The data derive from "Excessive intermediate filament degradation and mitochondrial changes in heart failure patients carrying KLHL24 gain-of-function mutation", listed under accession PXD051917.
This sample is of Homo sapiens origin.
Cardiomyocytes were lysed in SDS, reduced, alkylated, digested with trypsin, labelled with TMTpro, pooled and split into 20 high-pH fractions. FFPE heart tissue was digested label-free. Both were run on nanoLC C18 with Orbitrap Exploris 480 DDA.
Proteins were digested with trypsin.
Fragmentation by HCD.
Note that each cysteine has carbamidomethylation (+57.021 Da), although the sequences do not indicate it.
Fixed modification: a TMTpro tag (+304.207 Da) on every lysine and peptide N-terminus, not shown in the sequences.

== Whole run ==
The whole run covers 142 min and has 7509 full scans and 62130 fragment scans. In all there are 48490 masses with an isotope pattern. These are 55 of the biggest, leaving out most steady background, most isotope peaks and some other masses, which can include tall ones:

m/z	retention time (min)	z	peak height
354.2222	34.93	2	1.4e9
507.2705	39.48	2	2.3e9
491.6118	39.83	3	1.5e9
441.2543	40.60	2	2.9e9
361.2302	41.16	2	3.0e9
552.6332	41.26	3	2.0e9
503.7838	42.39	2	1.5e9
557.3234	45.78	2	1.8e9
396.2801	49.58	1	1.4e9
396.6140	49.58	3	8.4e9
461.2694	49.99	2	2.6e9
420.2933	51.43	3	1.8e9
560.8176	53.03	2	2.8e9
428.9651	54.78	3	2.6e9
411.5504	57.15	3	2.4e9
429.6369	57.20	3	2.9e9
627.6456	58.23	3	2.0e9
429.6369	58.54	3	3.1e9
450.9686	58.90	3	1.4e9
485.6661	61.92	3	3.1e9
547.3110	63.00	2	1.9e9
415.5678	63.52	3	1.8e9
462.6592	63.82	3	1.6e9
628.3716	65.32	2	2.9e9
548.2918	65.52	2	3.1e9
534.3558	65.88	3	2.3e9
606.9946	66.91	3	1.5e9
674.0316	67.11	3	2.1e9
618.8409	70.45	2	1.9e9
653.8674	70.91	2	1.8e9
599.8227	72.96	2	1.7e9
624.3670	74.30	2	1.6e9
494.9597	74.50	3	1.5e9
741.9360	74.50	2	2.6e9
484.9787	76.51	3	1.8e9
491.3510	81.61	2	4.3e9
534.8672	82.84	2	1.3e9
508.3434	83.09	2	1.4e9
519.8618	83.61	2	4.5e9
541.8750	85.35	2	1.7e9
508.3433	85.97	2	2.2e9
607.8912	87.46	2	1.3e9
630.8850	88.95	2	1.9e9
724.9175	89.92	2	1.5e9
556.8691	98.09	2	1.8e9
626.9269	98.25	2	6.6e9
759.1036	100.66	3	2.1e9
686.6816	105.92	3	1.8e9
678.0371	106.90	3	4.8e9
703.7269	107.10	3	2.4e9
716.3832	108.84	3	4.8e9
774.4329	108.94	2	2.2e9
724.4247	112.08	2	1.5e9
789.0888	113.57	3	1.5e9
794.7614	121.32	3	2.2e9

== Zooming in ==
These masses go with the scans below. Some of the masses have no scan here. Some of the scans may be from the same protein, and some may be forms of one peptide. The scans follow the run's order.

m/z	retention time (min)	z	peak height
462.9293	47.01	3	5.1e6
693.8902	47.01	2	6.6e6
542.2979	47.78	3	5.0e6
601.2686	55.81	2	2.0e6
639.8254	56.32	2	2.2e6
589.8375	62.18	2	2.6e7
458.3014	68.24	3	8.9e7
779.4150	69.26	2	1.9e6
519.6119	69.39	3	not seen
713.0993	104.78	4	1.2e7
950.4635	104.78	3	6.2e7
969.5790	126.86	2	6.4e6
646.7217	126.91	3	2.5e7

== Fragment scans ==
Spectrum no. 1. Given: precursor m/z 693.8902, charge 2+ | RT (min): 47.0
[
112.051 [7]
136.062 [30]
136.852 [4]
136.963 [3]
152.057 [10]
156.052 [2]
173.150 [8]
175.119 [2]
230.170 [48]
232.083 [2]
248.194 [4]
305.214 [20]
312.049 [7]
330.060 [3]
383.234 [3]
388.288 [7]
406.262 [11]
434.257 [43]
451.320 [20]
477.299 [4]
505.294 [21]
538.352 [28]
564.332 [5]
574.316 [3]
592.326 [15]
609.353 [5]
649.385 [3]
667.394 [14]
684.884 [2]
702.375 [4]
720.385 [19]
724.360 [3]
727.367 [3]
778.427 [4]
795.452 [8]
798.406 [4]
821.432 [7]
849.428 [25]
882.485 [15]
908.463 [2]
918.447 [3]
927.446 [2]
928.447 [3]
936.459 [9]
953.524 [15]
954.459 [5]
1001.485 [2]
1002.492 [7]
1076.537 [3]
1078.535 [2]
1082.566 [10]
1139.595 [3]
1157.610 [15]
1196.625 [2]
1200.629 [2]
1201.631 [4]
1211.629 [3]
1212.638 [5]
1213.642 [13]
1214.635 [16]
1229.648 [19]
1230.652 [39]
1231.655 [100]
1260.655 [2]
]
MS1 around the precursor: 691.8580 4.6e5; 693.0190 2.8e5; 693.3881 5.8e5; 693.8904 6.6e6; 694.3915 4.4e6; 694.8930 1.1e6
Sequences that fit:
1. EASQESK (confidence 99%)
From: Neuropilin-2 (NRP2, O60462)
Annotation:
[
112.051 [7] unknown
136.062 [30] unknown
136.852 [4] unknown
136.963 [3] unknown
152.057 [10] unknown
156.052 [2] unknown
173.150 [8] unknown
175.119 [2] unknown
230.170 [48] unknown
232.083 [2] unknown
248.194 [4] unknown
305.214 [20] cleaved tag
312.049 [7] unknown
330.060 [3] unknown
383.234 [3] unknown
388.288 [7] unknown
406.262 [11] a1
434.257 [43] b1
451.320 [20] y1
477.299 [4] a2
505.294 [21] b2
538.352 [28] y2
564.332 [5] a3
574.316 [3] b3-H2O
592.326 [15] b3
609.353 [5] unknown
649.385 [3] y3-H2O
667.394 [14] y3
684.884 [2] prec-H2O^2
702.375 [4] b4-H2O
720.385 [19] b4
724.360 [3] unknown
727.367 [3] unknown
778.427 [4] y4-NH3
795.452 [8] y4
798.406 [4] unknown
821.432 [7] a5
849.428 [25] b5
882.485 [15] y5
908.463 [2] a6
918.447 [3] b6-H2O
927.446 [2] unknown
928.447 [3] unknown
936.459 [9] b6
953.524 [15] y6
954.459 [5] unknown
1001.485 [2] unknown
1002.492 [7] unknown
1076.537 [3] unknown
1078.535 [2] unknown
1082.566 [10] unknown
1139.595 [3] unknown
1157.610 [15] unknown
1196.625 [2] unknown
1200.629 [2] unknown
1201.631 [4] unknown
1211.629 [3] unknown
1212.638 [5] unknown
1213.642 [13] unknown
1214.635 [16] unknown
1229.648 [19] unknown
1230.652 [39] unknown
1231.655 [100] unknown
1260.655 [2] unknown
]

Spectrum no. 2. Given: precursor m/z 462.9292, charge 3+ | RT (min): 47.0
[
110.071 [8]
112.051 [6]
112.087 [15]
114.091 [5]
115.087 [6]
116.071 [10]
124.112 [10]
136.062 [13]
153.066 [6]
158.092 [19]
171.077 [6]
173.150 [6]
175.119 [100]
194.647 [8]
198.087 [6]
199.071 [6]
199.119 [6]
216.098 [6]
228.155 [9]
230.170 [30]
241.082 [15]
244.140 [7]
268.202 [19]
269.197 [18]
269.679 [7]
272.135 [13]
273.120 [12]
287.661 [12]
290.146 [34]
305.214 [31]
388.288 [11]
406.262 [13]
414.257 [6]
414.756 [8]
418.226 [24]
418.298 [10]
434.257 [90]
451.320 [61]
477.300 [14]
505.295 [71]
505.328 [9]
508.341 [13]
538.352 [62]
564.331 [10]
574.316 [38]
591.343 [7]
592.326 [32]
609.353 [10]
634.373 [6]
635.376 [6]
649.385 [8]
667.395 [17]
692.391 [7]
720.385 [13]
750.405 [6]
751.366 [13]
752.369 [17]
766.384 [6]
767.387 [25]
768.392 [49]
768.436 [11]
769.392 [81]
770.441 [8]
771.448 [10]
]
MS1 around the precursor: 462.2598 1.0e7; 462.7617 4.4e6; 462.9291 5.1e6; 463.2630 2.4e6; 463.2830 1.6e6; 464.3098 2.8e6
The same neutral mass as scan 1, at another charge and at about the same time. Shared peaks include that scan's b1, b2, b3, b4, y1, y2 and y3.
Sequences that fit:
1. EASQESK (confidence 98%)
From: Neuropilin-2 (NRP2, O60462)
Annotation:
[
110.071 [8] unknown
112.051 [6] unknown
112.087 [15] unknown
114.091 [5] unknown
115.087 [6] unknown
116.071 [10] unknown
124.112 [10] unknown
136.062 [13] unknown
153.066 [6] unknown
158.092 [19] unknown
171.077 [6] unknown
173.150 [6] unknown
175.119 [100] unknown
194.647 [8] unknown
198.087 [6] unknown
199.071 [6] unknown
199.119 [6] unknown
216.098 [6] unknown
228.155 [9] unknown
230.170 [30] unknown
241.082 [15] unknown
244.140 [7] unknown
268.202 [19] unknown
269.197 [18] unknown
269.679 [7] y2^2
272.135 [13] unknown
273.120 [12] unknown
287.661 [12] unknown
290.146 [34] unknown
305.214 [31] cleaved tag
388.288 [11] unknown
406.262 [13] a1
414.257 [6] unknown
414.756 [8] unknown
418.226 [24] unknown
418.298 [10] unknown
434.257 [90] b1
451.320 [61] y1
477.300 [14] a2
505.295 [71] b2
505.328 [9] unknown
508.341 [13] unknown
538.352 [62] y2
564.331 [10] a3
574.316 [38] b3-H2O
591.343 [7] unknown
592.326 [32] b3
609.353 [10] unknown
634.373 [6] unknown
635.376 [6] unknown
649.385 [8] y3-H2O
667.395 [17] y3
692.391 [7] a4
720.385 [13] b4
750.405 [6] unknown
751.366 [13] unknown
752.369 [17] unknown
766.384 [6] unknown
767.387 [25] unknown
768.392 [49] unknown
768.436 [11] unknown
769.392 [81] unknown
770.441 [8] unknown
771.448 [10] unknown
]

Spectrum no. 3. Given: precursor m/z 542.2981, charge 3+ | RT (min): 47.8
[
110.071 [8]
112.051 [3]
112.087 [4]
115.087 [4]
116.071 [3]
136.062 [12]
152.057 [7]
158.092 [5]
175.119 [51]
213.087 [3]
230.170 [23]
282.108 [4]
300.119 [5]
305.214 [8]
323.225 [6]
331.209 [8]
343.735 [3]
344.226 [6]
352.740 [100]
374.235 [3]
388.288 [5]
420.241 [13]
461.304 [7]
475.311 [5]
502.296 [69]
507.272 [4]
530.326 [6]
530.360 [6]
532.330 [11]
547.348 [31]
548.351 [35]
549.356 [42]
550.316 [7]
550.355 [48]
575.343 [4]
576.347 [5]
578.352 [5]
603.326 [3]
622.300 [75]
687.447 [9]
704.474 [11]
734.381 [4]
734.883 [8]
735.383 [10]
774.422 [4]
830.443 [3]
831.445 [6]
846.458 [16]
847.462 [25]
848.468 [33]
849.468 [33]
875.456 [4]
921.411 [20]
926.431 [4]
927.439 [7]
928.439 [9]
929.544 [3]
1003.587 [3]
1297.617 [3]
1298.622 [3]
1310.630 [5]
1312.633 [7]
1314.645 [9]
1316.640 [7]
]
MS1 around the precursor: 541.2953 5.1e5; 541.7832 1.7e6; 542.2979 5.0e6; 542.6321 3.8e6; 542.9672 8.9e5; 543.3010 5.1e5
Sequences that fit:
1. DSDPSDPKR (confidence 99%)
From: SRSF protein kinase 3 (SRPK3, Q9UPE1)
Annotation:
[
110.071 [8] unknown
112.051 [3] unknown
112.087 [4] imm. R-NH3
115.087 [4] unknown
116.071 [3] unknown
136.062 [12] unknown
152.057 [7] unknown
158.092 [5] y1-NH3
175.119 [51] y1
213.087 [3] internal DP
230.170 [23] unknown
282.108 [4] internal SDP-H2O
300.119 [5] internal SDP
305.214 [8] cleaved tag
323.225 [6] unknown
331.209 [8] unknown
343.735 [3] unknown
344.226 [6] y3-NH3^2
352.740 [100] y3^2
374.235 [3] unknown
388.288 [5] unknown
420.241 [13] b1
461.304 [7] unknown
475.311 [5] unknown
502.296 [69] y6^2
507.272 [4] b2
530.326 [6] unknown
530.360 [6] internal PK
532.330 [11] unknown
547.348 [31] unknown
548.351 [35] unknown
549.356 [42] unknown
550.316 [7] unknown
550.355 [48] unknown
575.343 [4] unknown
576.347 [5] unknown
578.352 [5] unknown
603.326 [3] y8^2
622.300 [75] b3
687.447 [9] y3-NH3
704.474 [11] y3
734.381 [4] unknown
734.883 [8] unknown
735.383 [10] unknown
774.422 [4] unknown
830.443 [3] unknown
831.445 [6] unknown
846.458 [16] unknown
847.462 [25] unknown
848.468 [33] unknown
849.468 [33] unknown
875.456 [4] unknown
921.411 [20] b6
926.431 [4] unknown
927.439 [7] unknown
928.439 [9] unknown
929.544 [3] unknown
1003.587 [3] y6
1297.617 [3] unknown
1298.622 [3] unknown
1310.630 [5] unknown
1312.633 [7] unknown
1314.645 [9] unknown
1316.640 [7] unknown
]

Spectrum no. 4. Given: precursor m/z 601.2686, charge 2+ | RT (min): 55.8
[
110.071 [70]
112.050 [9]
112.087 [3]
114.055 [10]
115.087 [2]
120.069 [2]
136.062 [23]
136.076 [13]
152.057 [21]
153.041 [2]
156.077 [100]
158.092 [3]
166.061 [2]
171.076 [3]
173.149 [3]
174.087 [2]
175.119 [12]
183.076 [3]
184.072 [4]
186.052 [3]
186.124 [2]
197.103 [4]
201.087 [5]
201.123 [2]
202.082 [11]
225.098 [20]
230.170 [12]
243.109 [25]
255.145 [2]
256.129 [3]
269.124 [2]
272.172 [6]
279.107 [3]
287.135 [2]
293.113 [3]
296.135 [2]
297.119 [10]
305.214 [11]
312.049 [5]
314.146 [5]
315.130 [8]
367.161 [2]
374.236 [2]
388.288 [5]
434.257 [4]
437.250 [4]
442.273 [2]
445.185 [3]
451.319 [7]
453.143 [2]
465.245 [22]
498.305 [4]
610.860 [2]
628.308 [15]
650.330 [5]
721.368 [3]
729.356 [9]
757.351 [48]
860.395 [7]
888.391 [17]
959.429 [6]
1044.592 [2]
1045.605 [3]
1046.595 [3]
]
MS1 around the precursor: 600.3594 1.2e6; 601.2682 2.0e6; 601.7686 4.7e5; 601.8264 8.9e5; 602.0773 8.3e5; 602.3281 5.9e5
Sequences that fit:
1. CYEMASH (confidence 99%)
From: Profilin-1 (PFN1, P07737)
Annotation:
[
110.071 [70] imm. H
112.050 [9] unknown
112.087 [3] unknown
114.055 [10] unknown
115.087 [2] unknown
120.069 [2] unknown
136.062 [23] unknown
136.076 [13] imm. Y
152.057 [21] unknown
153.041 [2] unknown
156.077 [100] y1
158.092 [3] unknown
166.061 [2] unknown
171.076 [3] unknown
173.149 [3] unknown
174.087 [2] unknown
175.119 [12] unknown
183.076 [3] unknown
184.072 [4] unknown
186.052 [3] unknown
186.124 [2] unknown
197.103 [4] unknown
201.087 [5] unknown
201.123 [2] unknown
202.082 [11] unknown
225.098 [20] y2-H2O
230.170 [12] unknown
243.109 [25] y2
255.145 [2] unknown
256.129 [3] unknown
269.124 [2] unknown
272.172 [6] unknown
279.107 [3] unknown
287.135 [2] unknown
293.113 [3] internal YE
296.135 [2] y3-H2O
297.119 [10] unknown
305.214 [11] cleaved tag
312.049 [5] unknown
314.146 [5] y3
315.130 [8] unknown
367.161 [2] unknown
374.236 [2] unknown
388.288 [5] unknown
434.257 [4] unknown
437.250 [4] a1
442.273 [2] unknown
445.185 [3] y4
451.319 [7] unknown
453.143 [2] unknown
465.245 [22] b1
498.305 [4] unknown
610.860 [2] unknown
628.308 [15] b2
650.330 [5] unknown
721.368 [3] unknown
729.356 [9] a3
757.351 [48] b3
860.395 [7] a4
888.391 [17] b4
959.429 [6] b5
1044.592 [2] unknown
1045.605 [3] unknown
1046.595 [3] unknown
]

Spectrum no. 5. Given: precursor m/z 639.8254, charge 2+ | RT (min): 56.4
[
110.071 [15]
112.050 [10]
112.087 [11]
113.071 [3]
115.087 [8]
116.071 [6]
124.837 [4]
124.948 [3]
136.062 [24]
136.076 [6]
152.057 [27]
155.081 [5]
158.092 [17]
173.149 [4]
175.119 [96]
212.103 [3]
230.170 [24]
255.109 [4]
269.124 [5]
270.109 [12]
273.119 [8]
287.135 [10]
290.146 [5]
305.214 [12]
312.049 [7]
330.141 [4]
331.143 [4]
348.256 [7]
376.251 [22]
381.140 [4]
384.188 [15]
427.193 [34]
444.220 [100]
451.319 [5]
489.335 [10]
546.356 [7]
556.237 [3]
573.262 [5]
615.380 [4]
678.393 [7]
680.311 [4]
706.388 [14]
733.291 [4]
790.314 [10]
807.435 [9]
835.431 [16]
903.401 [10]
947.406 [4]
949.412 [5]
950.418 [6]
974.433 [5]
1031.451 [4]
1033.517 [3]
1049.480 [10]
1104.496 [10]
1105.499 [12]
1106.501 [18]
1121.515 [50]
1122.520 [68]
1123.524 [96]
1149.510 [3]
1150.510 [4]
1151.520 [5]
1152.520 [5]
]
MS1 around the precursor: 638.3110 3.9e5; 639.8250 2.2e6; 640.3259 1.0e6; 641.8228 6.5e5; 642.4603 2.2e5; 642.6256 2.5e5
Sequences that fit:
1. ALGCEPGDR (confidence 99%)
From: Mitochondrial basic amino acids transporter (SLC25A29, Q8N8R3)
Annotation:
[
110.071 [15] unknown
112.050 [10] unknown
112.087 [11] imm. R-NH3
113.071 [3] unknown
115.087 [8] unknown
116.071 [6] unknown
124.837 [4] unknown
124.948 [3] unknown
136.062 [24] unknown
136.076 [6] unknown
152.057 [27] unknown
155.081 [5] internal PG
158.092 [17] y1-NH3
173.149 [4] unknown
175.119 [96] y1
212.103 [3] unknown
230.170 [24] unknown
255.109 [4] unknown
269.124 [5] unknown
270.109 [12] internal PGD
273.119 [8] y2-NH3
287.135 [10] y5^2
290.146 [5] y2
305.214 [12] cleaved tag
312.049 [7] unknown
330.141 [4] y3-NH3
331.143 [4] internal LGC
348.256 [7] a1
376.251 [22] b1
381.140 [4] unknown
384.188 [15] unknown
427.193 [34] y4-NH3
444.220 [100] y4
451.319 [5] unknown
489.335 [10] b2
546.356 [7] b3
556.237 [3] y5-NH3
573.262 [5] y5
615.380 [4] unknown
678.393 [7] a4
680.311 [4] unknown
706.388 [14] b4
733.291 [4] y6
790.314 [10] y7
807.435 [9] a5
835.431 [16] b5
903.401 [10] y8
947.406 [4] unknown
949.412 [5] unknown
950.418 [6] unknown
974.433 [5] unknown
1031.451 [4] unknown
1033.517 [3] unknown
1049.480 [10] unknown
1104.496 [10] unknown
1105.499 [12] unknown
1106.501 [18] unknown
1121.515 [50] unknown
1122.520 [68] unknown
1123.524 [96] unknown
1149.510 [3] unknown
1150.510 [4] unknown
1151.520 [5] unknown
1152.520 [5] unknown
]

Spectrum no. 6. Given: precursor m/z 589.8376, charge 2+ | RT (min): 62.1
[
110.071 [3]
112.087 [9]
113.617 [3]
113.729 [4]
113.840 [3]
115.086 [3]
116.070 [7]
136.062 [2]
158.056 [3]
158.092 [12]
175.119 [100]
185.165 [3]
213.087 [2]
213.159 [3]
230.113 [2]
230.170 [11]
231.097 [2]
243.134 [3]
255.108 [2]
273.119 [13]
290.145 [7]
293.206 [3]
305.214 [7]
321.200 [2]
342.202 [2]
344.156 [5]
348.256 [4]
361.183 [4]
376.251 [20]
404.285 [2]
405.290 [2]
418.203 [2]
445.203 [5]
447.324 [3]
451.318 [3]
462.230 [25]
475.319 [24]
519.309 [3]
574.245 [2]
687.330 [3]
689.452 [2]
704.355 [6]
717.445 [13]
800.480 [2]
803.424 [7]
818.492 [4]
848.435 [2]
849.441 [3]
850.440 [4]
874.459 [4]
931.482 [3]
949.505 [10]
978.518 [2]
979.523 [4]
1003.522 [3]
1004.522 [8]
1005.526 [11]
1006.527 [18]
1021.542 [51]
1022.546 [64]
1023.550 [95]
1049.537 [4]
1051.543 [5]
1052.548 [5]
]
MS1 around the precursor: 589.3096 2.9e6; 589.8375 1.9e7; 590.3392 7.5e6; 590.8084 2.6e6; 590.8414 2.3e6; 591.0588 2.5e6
Sequences that fit:
1. AVIETADR (confidence 99%)
From: Peptidyl-prolyl cis-trans isomerase D (PPID, Q08752)
Annotation:
[
110.071 [3] unknown
112.087 [9] imm. R-NH3
113.617 [3] unknown
113.729 [4] unknown
113.840 [3] unknown
115.086 [3] unknown
116.070 [7] unknown
136.062 [2] unknown
158.056 [3] unknown
158.092 [12] y1-NH3
175.119 [100] y1
185.165 [3] unknown
213.087 [2] unknown
213.159 [3] unknown
230.113 [2] unknown
230.170 [11] unknown
231.097 [2] unknown
243.134 [3] unknown
255.108 [2] unknown
273.119 [13] y2-NH3
290.145 [7] y2
293.206 [3] unknown
305.214 [7] cleaved tag
321.200 [2] unknown
342.202 [2] internal VIE
344.156 [5] y3-NH3
348.256 [4] a1
361.183 [4] y3
376.251 [20] b1
404.285 [2] unknown
405.290 [2] unknown
418.203 [2] unknown
445.203 [5] y4-NH3
447.324 [3] a2
451.318 [3] unknown
462.230 [25] y4
475.319 [24] b2
519.309 [3] unknown
574.245 [2] y5-NH3
687.330 [3] y6-NH3
689.452 [2] a4
704.355 [6] y6
717.445 [13] b4
800.480 [2] b5-H2O
803.424 [7] y7
818.492 [4] b5
848.435 [2] unknown
849.441 [3] unknown
850.440 [4] unknown
874.459 [4] unknown
931.482 [3] unknown
949.505 [10] unknown
978.518 [2] unknown
979.523 [4] unknown
1003.522 [3] unknown
1004.522 [8] unknown
1005.526 [11] unknown
1006.527 [18] unknown
1021.542 [51] unknown
1022.546 [64] unknown
1023.550 [95] unknown
1049.537 [4] unknown
1051.543 [5] unknown
1052.548 [5] unknown
]

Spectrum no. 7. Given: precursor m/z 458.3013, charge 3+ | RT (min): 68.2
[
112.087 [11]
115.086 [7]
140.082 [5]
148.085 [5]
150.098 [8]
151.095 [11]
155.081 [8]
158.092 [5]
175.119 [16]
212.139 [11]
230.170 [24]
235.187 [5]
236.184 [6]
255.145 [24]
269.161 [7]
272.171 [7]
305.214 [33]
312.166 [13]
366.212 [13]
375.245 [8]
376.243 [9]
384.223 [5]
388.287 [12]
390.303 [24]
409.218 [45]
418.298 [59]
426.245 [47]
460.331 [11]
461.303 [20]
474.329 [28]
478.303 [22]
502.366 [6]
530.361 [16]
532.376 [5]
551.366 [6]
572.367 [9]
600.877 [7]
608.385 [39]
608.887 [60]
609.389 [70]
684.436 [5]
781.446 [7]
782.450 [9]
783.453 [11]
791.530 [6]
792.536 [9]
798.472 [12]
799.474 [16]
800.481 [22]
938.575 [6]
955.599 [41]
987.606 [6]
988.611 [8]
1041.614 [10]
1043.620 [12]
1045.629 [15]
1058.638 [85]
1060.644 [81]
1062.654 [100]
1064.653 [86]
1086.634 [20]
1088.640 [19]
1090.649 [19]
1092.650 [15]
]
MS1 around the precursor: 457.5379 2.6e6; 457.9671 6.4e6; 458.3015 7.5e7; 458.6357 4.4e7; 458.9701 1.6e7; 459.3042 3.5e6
Sequences that fit:
1. IPKPGPR (confidence 95%)
From: NADH dehydrogenase [ubiquinone] flavoprotein 2, mitochondrial (NDUFV2, P19404)
Annotation:
[
112.087 [11] imm. R-NH3
115.086 [7] unknown
140.082 [5] unknown
148.085 [5] unknown
150.098 [8] unknown
151.095 [11] unknown
155.081 [8] unknown
158.092 [5] y1-NH3
175.119 [16] y1
212.139 [11] unknown
230.170 [24] unknown
235.187 [5] unknown
236.184 [6] unknown
255.145 [24] y2-NH3
269.161 [7] unknown
272.171 [7] y2
305.214 [33] cleaved tag
312.166 [13] y3-NH3
366.212 [13] unknown
375.245 [8] unknown
376.243 [9] unknown
384.223 [5] unknown
388.287 [12] unknown
390.303 [24] a1
409.218 [45] y4-NH3
418.298 [59] b1
426.245 [47] y4
460.331 [11] unknown
461.303 [20] unknown
474.329 [28] b3^2
478.303 [22] y6^2
502.366 [6] unknown
530.361 [16] unknown
532.376 [5] unknown
551.366 [6] b5^2
572.367 [9] unknown
600.877 [7] unknown
608.385 [39] unknown
608.887 [60] unknown
609.389 [70] unknown
684.436 [5] internal PKPG
781.446 [7] unknown
782.450 [9] unknown
783.453 [11] unknown
791.530 [6] unknown
792.536 [9] unknown
798.472 [12] unknown
799.474 [16] unknown
800.481 [22] unknown
938.575 [6] y6-NH3
955.599 [41] y6
987.606 [6] unknown
988.611 [8] unknown
1041.614 [10] unknown
1043.620 [12] unknown
1045.629 [15] unknown
1058.638 [85] unknown
1060.644 [81] unknown
1062.654 [100] unknown
1064.653 [86] unknown
1086.634 [20] unknown
1088.640 [19] unknown
1090.649 [19] unknown
1092.650 [15] unknown
]

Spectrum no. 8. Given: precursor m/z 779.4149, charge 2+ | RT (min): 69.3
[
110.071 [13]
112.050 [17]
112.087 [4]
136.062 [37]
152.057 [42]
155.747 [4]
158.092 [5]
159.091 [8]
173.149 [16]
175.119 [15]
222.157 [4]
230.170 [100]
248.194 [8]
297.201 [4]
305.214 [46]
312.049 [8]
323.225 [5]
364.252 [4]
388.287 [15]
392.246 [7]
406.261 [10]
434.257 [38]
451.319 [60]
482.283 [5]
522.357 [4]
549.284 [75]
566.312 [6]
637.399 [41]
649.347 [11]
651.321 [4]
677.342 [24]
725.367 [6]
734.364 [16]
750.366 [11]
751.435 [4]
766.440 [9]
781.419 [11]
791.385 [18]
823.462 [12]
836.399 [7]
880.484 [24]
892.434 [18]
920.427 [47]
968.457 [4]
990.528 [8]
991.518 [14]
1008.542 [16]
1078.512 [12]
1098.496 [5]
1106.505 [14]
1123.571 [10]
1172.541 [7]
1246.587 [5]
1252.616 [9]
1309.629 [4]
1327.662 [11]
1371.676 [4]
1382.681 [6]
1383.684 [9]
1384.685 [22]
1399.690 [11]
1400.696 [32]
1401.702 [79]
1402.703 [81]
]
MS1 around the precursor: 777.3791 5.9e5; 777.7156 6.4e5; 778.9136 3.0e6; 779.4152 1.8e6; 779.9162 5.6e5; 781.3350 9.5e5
Sequences that fit:
1. EDQGGEWK selected as M+1 (confidence 99%)
From: Neuropilin-2 (NRP2, O60462)
Annotation:
[
110.071 [13] unknown
112.050 [17] unknown
112.087 [4] unknown
136.062 [37] unknown
152.057 [42] unknown
155.747 [4] unknown
158.092 [5] unknown
159.091 [8] imm. W
173.149 [16] unknown
175.119 [15] unknown
222.157 [4] unknown
230.170 [100] unknown
248.194 [8] unknown
297.201 [4] unknown
305.214 [46] cleaved tag
312.049 [8] unknown
323.225 [5] unknown
364.252 [4] unknown
388.287 [15] unknown
392.246 [7] unknown
406.261 [10] a1
434.257 [38] b1
451.319 [60] y1
482.283 [5] unknown
522.357 [4] unknown
549.284 [75] b2
566.312 [6] unknown
637.399 [41] y2
649.347 [11] a3
651.321 [4] unknown
677.342 [24] b3
725.367 [6] unknown
734.364 [16] b4
750.366 [11] unknown
751.435 [4] unknown
766.440 [9] y3
781.419 [11] unknown
791.385 [18] b5
823.462 [12] y4
836.399 [7] unknown
880.484 [24] y5
892.434 [18] a6
920.427 [47] b6
968.457 [4] unknown
990.528 [8] y6-H2O
991.518 [14] y6-NH3
1008.542 [16] y6
1078.512 [12] a7
1098.496 [5] unknown
1106.505 [14] b7
1123.571 [10] y7
1172.541 [7] unknown
1246.587 [5] unknown
1252.616 [9] unknown
1309.629 [4] unknown
1327.662 [11] unknown
1371.676 [4] unknown
1382.681 [6] unknown
1383.684 [9] unknown
1384.685 [22] unknown
1399.690 [11] unknown
1400.696 [32] unknown
1401.702 [79] unknown
1402.703 [81] unknown
]

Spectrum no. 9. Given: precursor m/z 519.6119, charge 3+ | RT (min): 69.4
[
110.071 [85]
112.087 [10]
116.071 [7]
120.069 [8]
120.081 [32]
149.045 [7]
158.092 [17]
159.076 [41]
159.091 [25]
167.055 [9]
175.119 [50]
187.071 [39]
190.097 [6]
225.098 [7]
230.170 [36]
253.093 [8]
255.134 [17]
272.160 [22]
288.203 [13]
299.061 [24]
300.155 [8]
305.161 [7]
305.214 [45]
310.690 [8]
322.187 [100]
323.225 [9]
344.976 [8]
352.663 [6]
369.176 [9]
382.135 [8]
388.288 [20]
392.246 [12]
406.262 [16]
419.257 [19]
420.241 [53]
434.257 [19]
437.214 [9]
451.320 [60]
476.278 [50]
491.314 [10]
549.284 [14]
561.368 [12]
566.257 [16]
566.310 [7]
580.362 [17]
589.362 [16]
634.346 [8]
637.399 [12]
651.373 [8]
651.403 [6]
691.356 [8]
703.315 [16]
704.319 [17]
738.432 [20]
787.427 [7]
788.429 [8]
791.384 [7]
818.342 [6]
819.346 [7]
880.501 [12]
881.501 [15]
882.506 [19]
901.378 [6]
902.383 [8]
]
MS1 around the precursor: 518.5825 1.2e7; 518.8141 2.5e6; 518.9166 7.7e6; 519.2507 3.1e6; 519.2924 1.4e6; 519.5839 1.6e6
Sequences that fit:
1. EDQGGEWK (confidence 90%)
From: Neuropilin-2 (NRP2, O60462)
Annotation:
[
110.071 [85] unknown
112.087 [10] unknown
116.071 [7] unknown
120.069 [8] unknown
120.081 [32] unknown
149.045 [7] unknown
158.092 [17] unknown
159.076 [41] unknown
159.091 [25] imm. W
167.055 [9] unknown
175.119 [50] unknown
187.071 [39] unknown
190.097 [6] unknown
225.098 [7] unknown
230.170 [36] unknown
253.093 [8] unknown
255.134 [17] unknown
272.160 [22] unknown
288.203 [13] unknown
299.061 [24] unknown
300.155 [8] unknown
305.161 [7] unknown
305.214 [45] cleaved tag
310.690 [8] y2-NH3^2
322.187 [100] unknown
323.225 [9] unknown
344.976 [8] unknown
352.663 [6] unknown
369.176 [9] unknown
382.135 [8] unknown
388.288 [20] unknown
392.246 [12] unknown
406.262 [16] a1
419.257 [19] unknown
420.241 [53] unknown
434.257 [19] b1
437.214 [9] unknown
451.320 [60] y1
476.278 [50] unknown
491.314 [10] unknown
549.284 [14] b2
561.368 [12] unknown
566.257 [16] unknown
566.310 [7] unknown
580.362 [17] unknown
589.362 [16] unknown
634.346 [8] unknown
637.399 [12] y2
651.373 [8] unknown
651.403 [6] unknown
691.356 [8] unknown
703.315 [16] unknown
704.319 [17] unknown
738.432 [20] unknown
787.427 [7] unknown
788.429 [8] unknown
791.384 [7] b5
818.342 [6] unknown
819.346 [7] unknown
880.501 [12] unknown
881.501 [15] unknown
882.506 [19] unknown
901.378 [6] unknown
902.383 [8] unknown
]
Another precursor seems to contribute: NGLM[Oxidation]DHEDFR (3+), giving y1 (175.119) | y2 (322.187) | y3 (437.214) | b2 (476.278) | y4 (566.257) | b3 (589.362) | y5 (703.315) | y6 (818.342)

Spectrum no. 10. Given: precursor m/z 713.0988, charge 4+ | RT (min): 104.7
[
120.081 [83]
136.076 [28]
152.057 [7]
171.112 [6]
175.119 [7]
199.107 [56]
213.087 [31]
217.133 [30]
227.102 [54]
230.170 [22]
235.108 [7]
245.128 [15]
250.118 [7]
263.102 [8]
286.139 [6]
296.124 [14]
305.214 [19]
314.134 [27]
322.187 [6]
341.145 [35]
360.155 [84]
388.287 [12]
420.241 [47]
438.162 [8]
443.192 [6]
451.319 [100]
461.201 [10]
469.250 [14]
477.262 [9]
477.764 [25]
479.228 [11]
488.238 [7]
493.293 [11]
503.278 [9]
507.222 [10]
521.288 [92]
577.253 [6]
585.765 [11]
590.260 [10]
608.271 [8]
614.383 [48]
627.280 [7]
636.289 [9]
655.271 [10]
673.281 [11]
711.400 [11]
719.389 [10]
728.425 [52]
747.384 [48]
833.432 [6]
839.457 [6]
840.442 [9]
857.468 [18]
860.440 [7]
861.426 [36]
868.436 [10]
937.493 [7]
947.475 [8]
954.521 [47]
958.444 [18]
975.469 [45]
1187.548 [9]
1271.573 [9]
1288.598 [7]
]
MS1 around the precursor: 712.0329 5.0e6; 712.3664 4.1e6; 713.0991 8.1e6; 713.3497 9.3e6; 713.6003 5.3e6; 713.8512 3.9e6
Sequences that fit:
1. DTPENNPDTPFDFTPENYK (confidence 99%)
From: NADH dehydrogenase [ubiquinone] flavoprotein 2, mitochondrial (NDUFV2, P19404)
Annotation:
[
120.081 [83] imm. F
136.076 [28] imm. Y
152.057 [7] unknown
171.112 [6] internal TP-CO
175.119 [7] unknown
199.107 [56] internal TP
213.087 [31] internal PD
217.133 [30] internal PF-CO
227.102 [54] internal PE
230.170 [22] unknown
235.108 [7] internal FD-CO
245.128 [15] internal PF
250.118 [7] unknown
263.102 [8] internal FD
286.139 [6] unknown
296.124 [14] internal PDT-H2O
305.214 [19] cleaved tag
314.134 [27] internal PDT
322.187 [6] unknown
341.145 [35] internal PEN
360.155 [84] internal PFD
388.287 [12] unknown
420.241 [47] b1
438.162 [8] unknown
443.192 [6] unknown
451.319 [100] y1
461.201 [10] internal DTPF
469.250 [14] y5-NH3^2
477.262 [9] unknown
477.764 [25] y5^2
479.228 [11] unknown
488.238 [7] unknown
493.293 [11] a2
503.278 [9] b2-H2O
507.222 [10] internal PFDF
521.288 [92] b2
577.253 [6] unknown
585.765 [11] unknown
590.260 [10] unknown
608.271 [8] internal PFDFT
614.383 [48] y2
627.280 [7] unknown
636.289 [9] unknown
655.271 [10] unknown
673.281 [11] internal PDTPFD
711.400 [11] y3-NH3
719.389 [10] a4
728.425 [52] y3
747.384 [48] b4
833.432 [6] a5
839.457 [6] y4-H2O
840.442 [9] y4-NH3
857.468 [18] y4
860.440 [7] unknown
861.426 [36] b5
868.436 [10] unknown
937.493 [7] y5-NH3
947.475 [8] a6
954.521 [47] y5
958.444 [18] b6-NH3
975.469 [45] b6
1187.548 [9] b8
1271.573 [9] b9-NH3
1288.598 [7] b9
]

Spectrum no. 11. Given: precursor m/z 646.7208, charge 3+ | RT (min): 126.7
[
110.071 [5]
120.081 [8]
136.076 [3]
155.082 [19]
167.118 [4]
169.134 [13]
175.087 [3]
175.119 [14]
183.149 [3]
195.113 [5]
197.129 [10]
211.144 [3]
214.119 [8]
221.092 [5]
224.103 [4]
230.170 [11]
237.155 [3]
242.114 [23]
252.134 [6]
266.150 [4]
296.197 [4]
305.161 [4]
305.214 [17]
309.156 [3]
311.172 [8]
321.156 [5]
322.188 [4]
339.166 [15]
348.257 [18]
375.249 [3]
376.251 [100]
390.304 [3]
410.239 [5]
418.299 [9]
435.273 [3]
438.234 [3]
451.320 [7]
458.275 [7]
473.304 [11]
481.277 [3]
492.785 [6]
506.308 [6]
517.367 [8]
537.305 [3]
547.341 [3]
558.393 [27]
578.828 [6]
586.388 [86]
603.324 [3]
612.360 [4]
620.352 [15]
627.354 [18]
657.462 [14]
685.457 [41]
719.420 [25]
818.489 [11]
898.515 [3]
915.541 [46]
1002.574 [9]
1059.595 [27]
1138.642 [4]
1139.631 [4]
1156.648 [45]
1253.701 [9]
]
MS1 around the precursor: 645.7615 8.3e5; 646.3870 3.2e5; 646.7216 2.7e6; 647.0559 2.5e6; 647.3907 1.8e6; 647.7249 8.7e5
Sequences that fit:
1. APLVPPGSPVVNALFR (confidence 99%)
From: Inositol-3-phosphate synthase 1 (ISYNA1, Q9NPH2)
Annotation:
[
110.071 [5] unknown
120.081 [8] imm. F
136.076 [3] unknown
155.082 [19] internal PG
167.118 [4] internal PP-CO
169.134 [13] internal VP-CO
175.087 [3] unknown
175.119 [14] y1
183.149 [3] internal PL-CO
195.113 [5] internal PP
197.129 [10] internal VP
211.144 [3] internal PL
214.119 [8] internal VN
221.092 [5] unknown
224.103 [4] internal PGS-H2O
230.170 [11] unknown
237.155 [3] unknown
242.114 [23] internal PGS
252.134 [6] internal PPG
266.150 [4] unknown
296.197 [4] internal PVV
305.161 [4] y2-NH3
305.214 [17] cleaved tag
309.156 [3] unknown
311.172 [8] unknown
321.156 [5] unknown
322.188 [4] y2
339.166 [15] internal PPGS
348.257 [18] a1
375.249 [3] unknown
376.251 [100] b1
390.304 [3] unknown
410.239 [5] internal PVVN
418.299 [9] unknown
435.273 [3] y3
438.234 [3] internal PGSPV
451.320 [7] unknown
458.275 [7] y8^2
473.304 [11] b2
481.277 [3] internal PVVNA
492.785 [6] y9-H2O^2
506.308 [6] y4
517.367 [8] unknown
537.305 [3] internal PGSPVV
547.341 [3] unknown
558.393 [27] a3
578.828 [6] y11^2
586.388 [86] b3
603.324 [3] y5-NH3
612.360 [4] unknown
620.352 [15] y5
627.354 [18] y12^2
657.462 [14] a4
685.457 [41] b4
719.420 [25] y6
818.489 [11] y7
898.515 [3] y8-NH3
915.541 [46] y8
1002.574 [9] y9
1059.595 [27] y10
1138.642 [4] y11-H2O
1139.631 [4] y11-NH3
1156.648 [45] y11
1253.701 [9] y12
]

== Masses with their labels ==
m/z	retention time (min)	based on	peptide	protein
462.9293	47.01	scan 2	EASQESK	NRP2
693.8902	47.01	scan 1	EASQESK	NRP2
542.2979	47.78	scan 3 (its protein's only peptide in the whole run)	DSDPSDPKR	SRPK3 (rests on one peptide)
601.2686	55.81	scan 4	CYEMASH	PFN1
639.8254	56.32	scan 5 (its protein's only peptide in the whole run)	ALGCEPGDR	SLC25A29 (rests on one peptide)
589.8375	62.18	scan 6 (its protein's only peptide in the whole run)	AVIETADR	PPID (rests on one peptide)
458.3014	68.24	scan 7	IPKPGPR	NDUFV2
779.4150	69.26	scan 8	EDQGGEWK selected as M+1	NRP2
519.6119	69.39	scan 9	EDQGGEWK	NRP2
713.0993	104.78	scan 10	DTPENNPDTPFDFTPENYK	NDUFV2
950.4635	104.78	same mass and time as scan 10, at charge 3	DTPENNPDTPFDFTPENYK	NDUFV2
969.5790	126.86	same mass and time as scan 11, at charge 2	APLVPPGSPVVNALFR	ISYNA1
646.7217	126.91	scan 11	APLVPPGSPVVNALFR	ISYNA1

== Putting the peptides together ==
- Scans 1, 2, 8 and 9: 2 peptides of Neuropilin-2 (NRP2, O60462). These scans cover residues 735-741 and 748-755 of its 931 residues.
- Scans 7 and 10: 2 peptides of NADH dehydrogenase [ubiquinone] flavoprotein 2, mitochondrial (NDUFV2, P19404). These scans cover residues 43-61 and 213-219 of its 249 residues.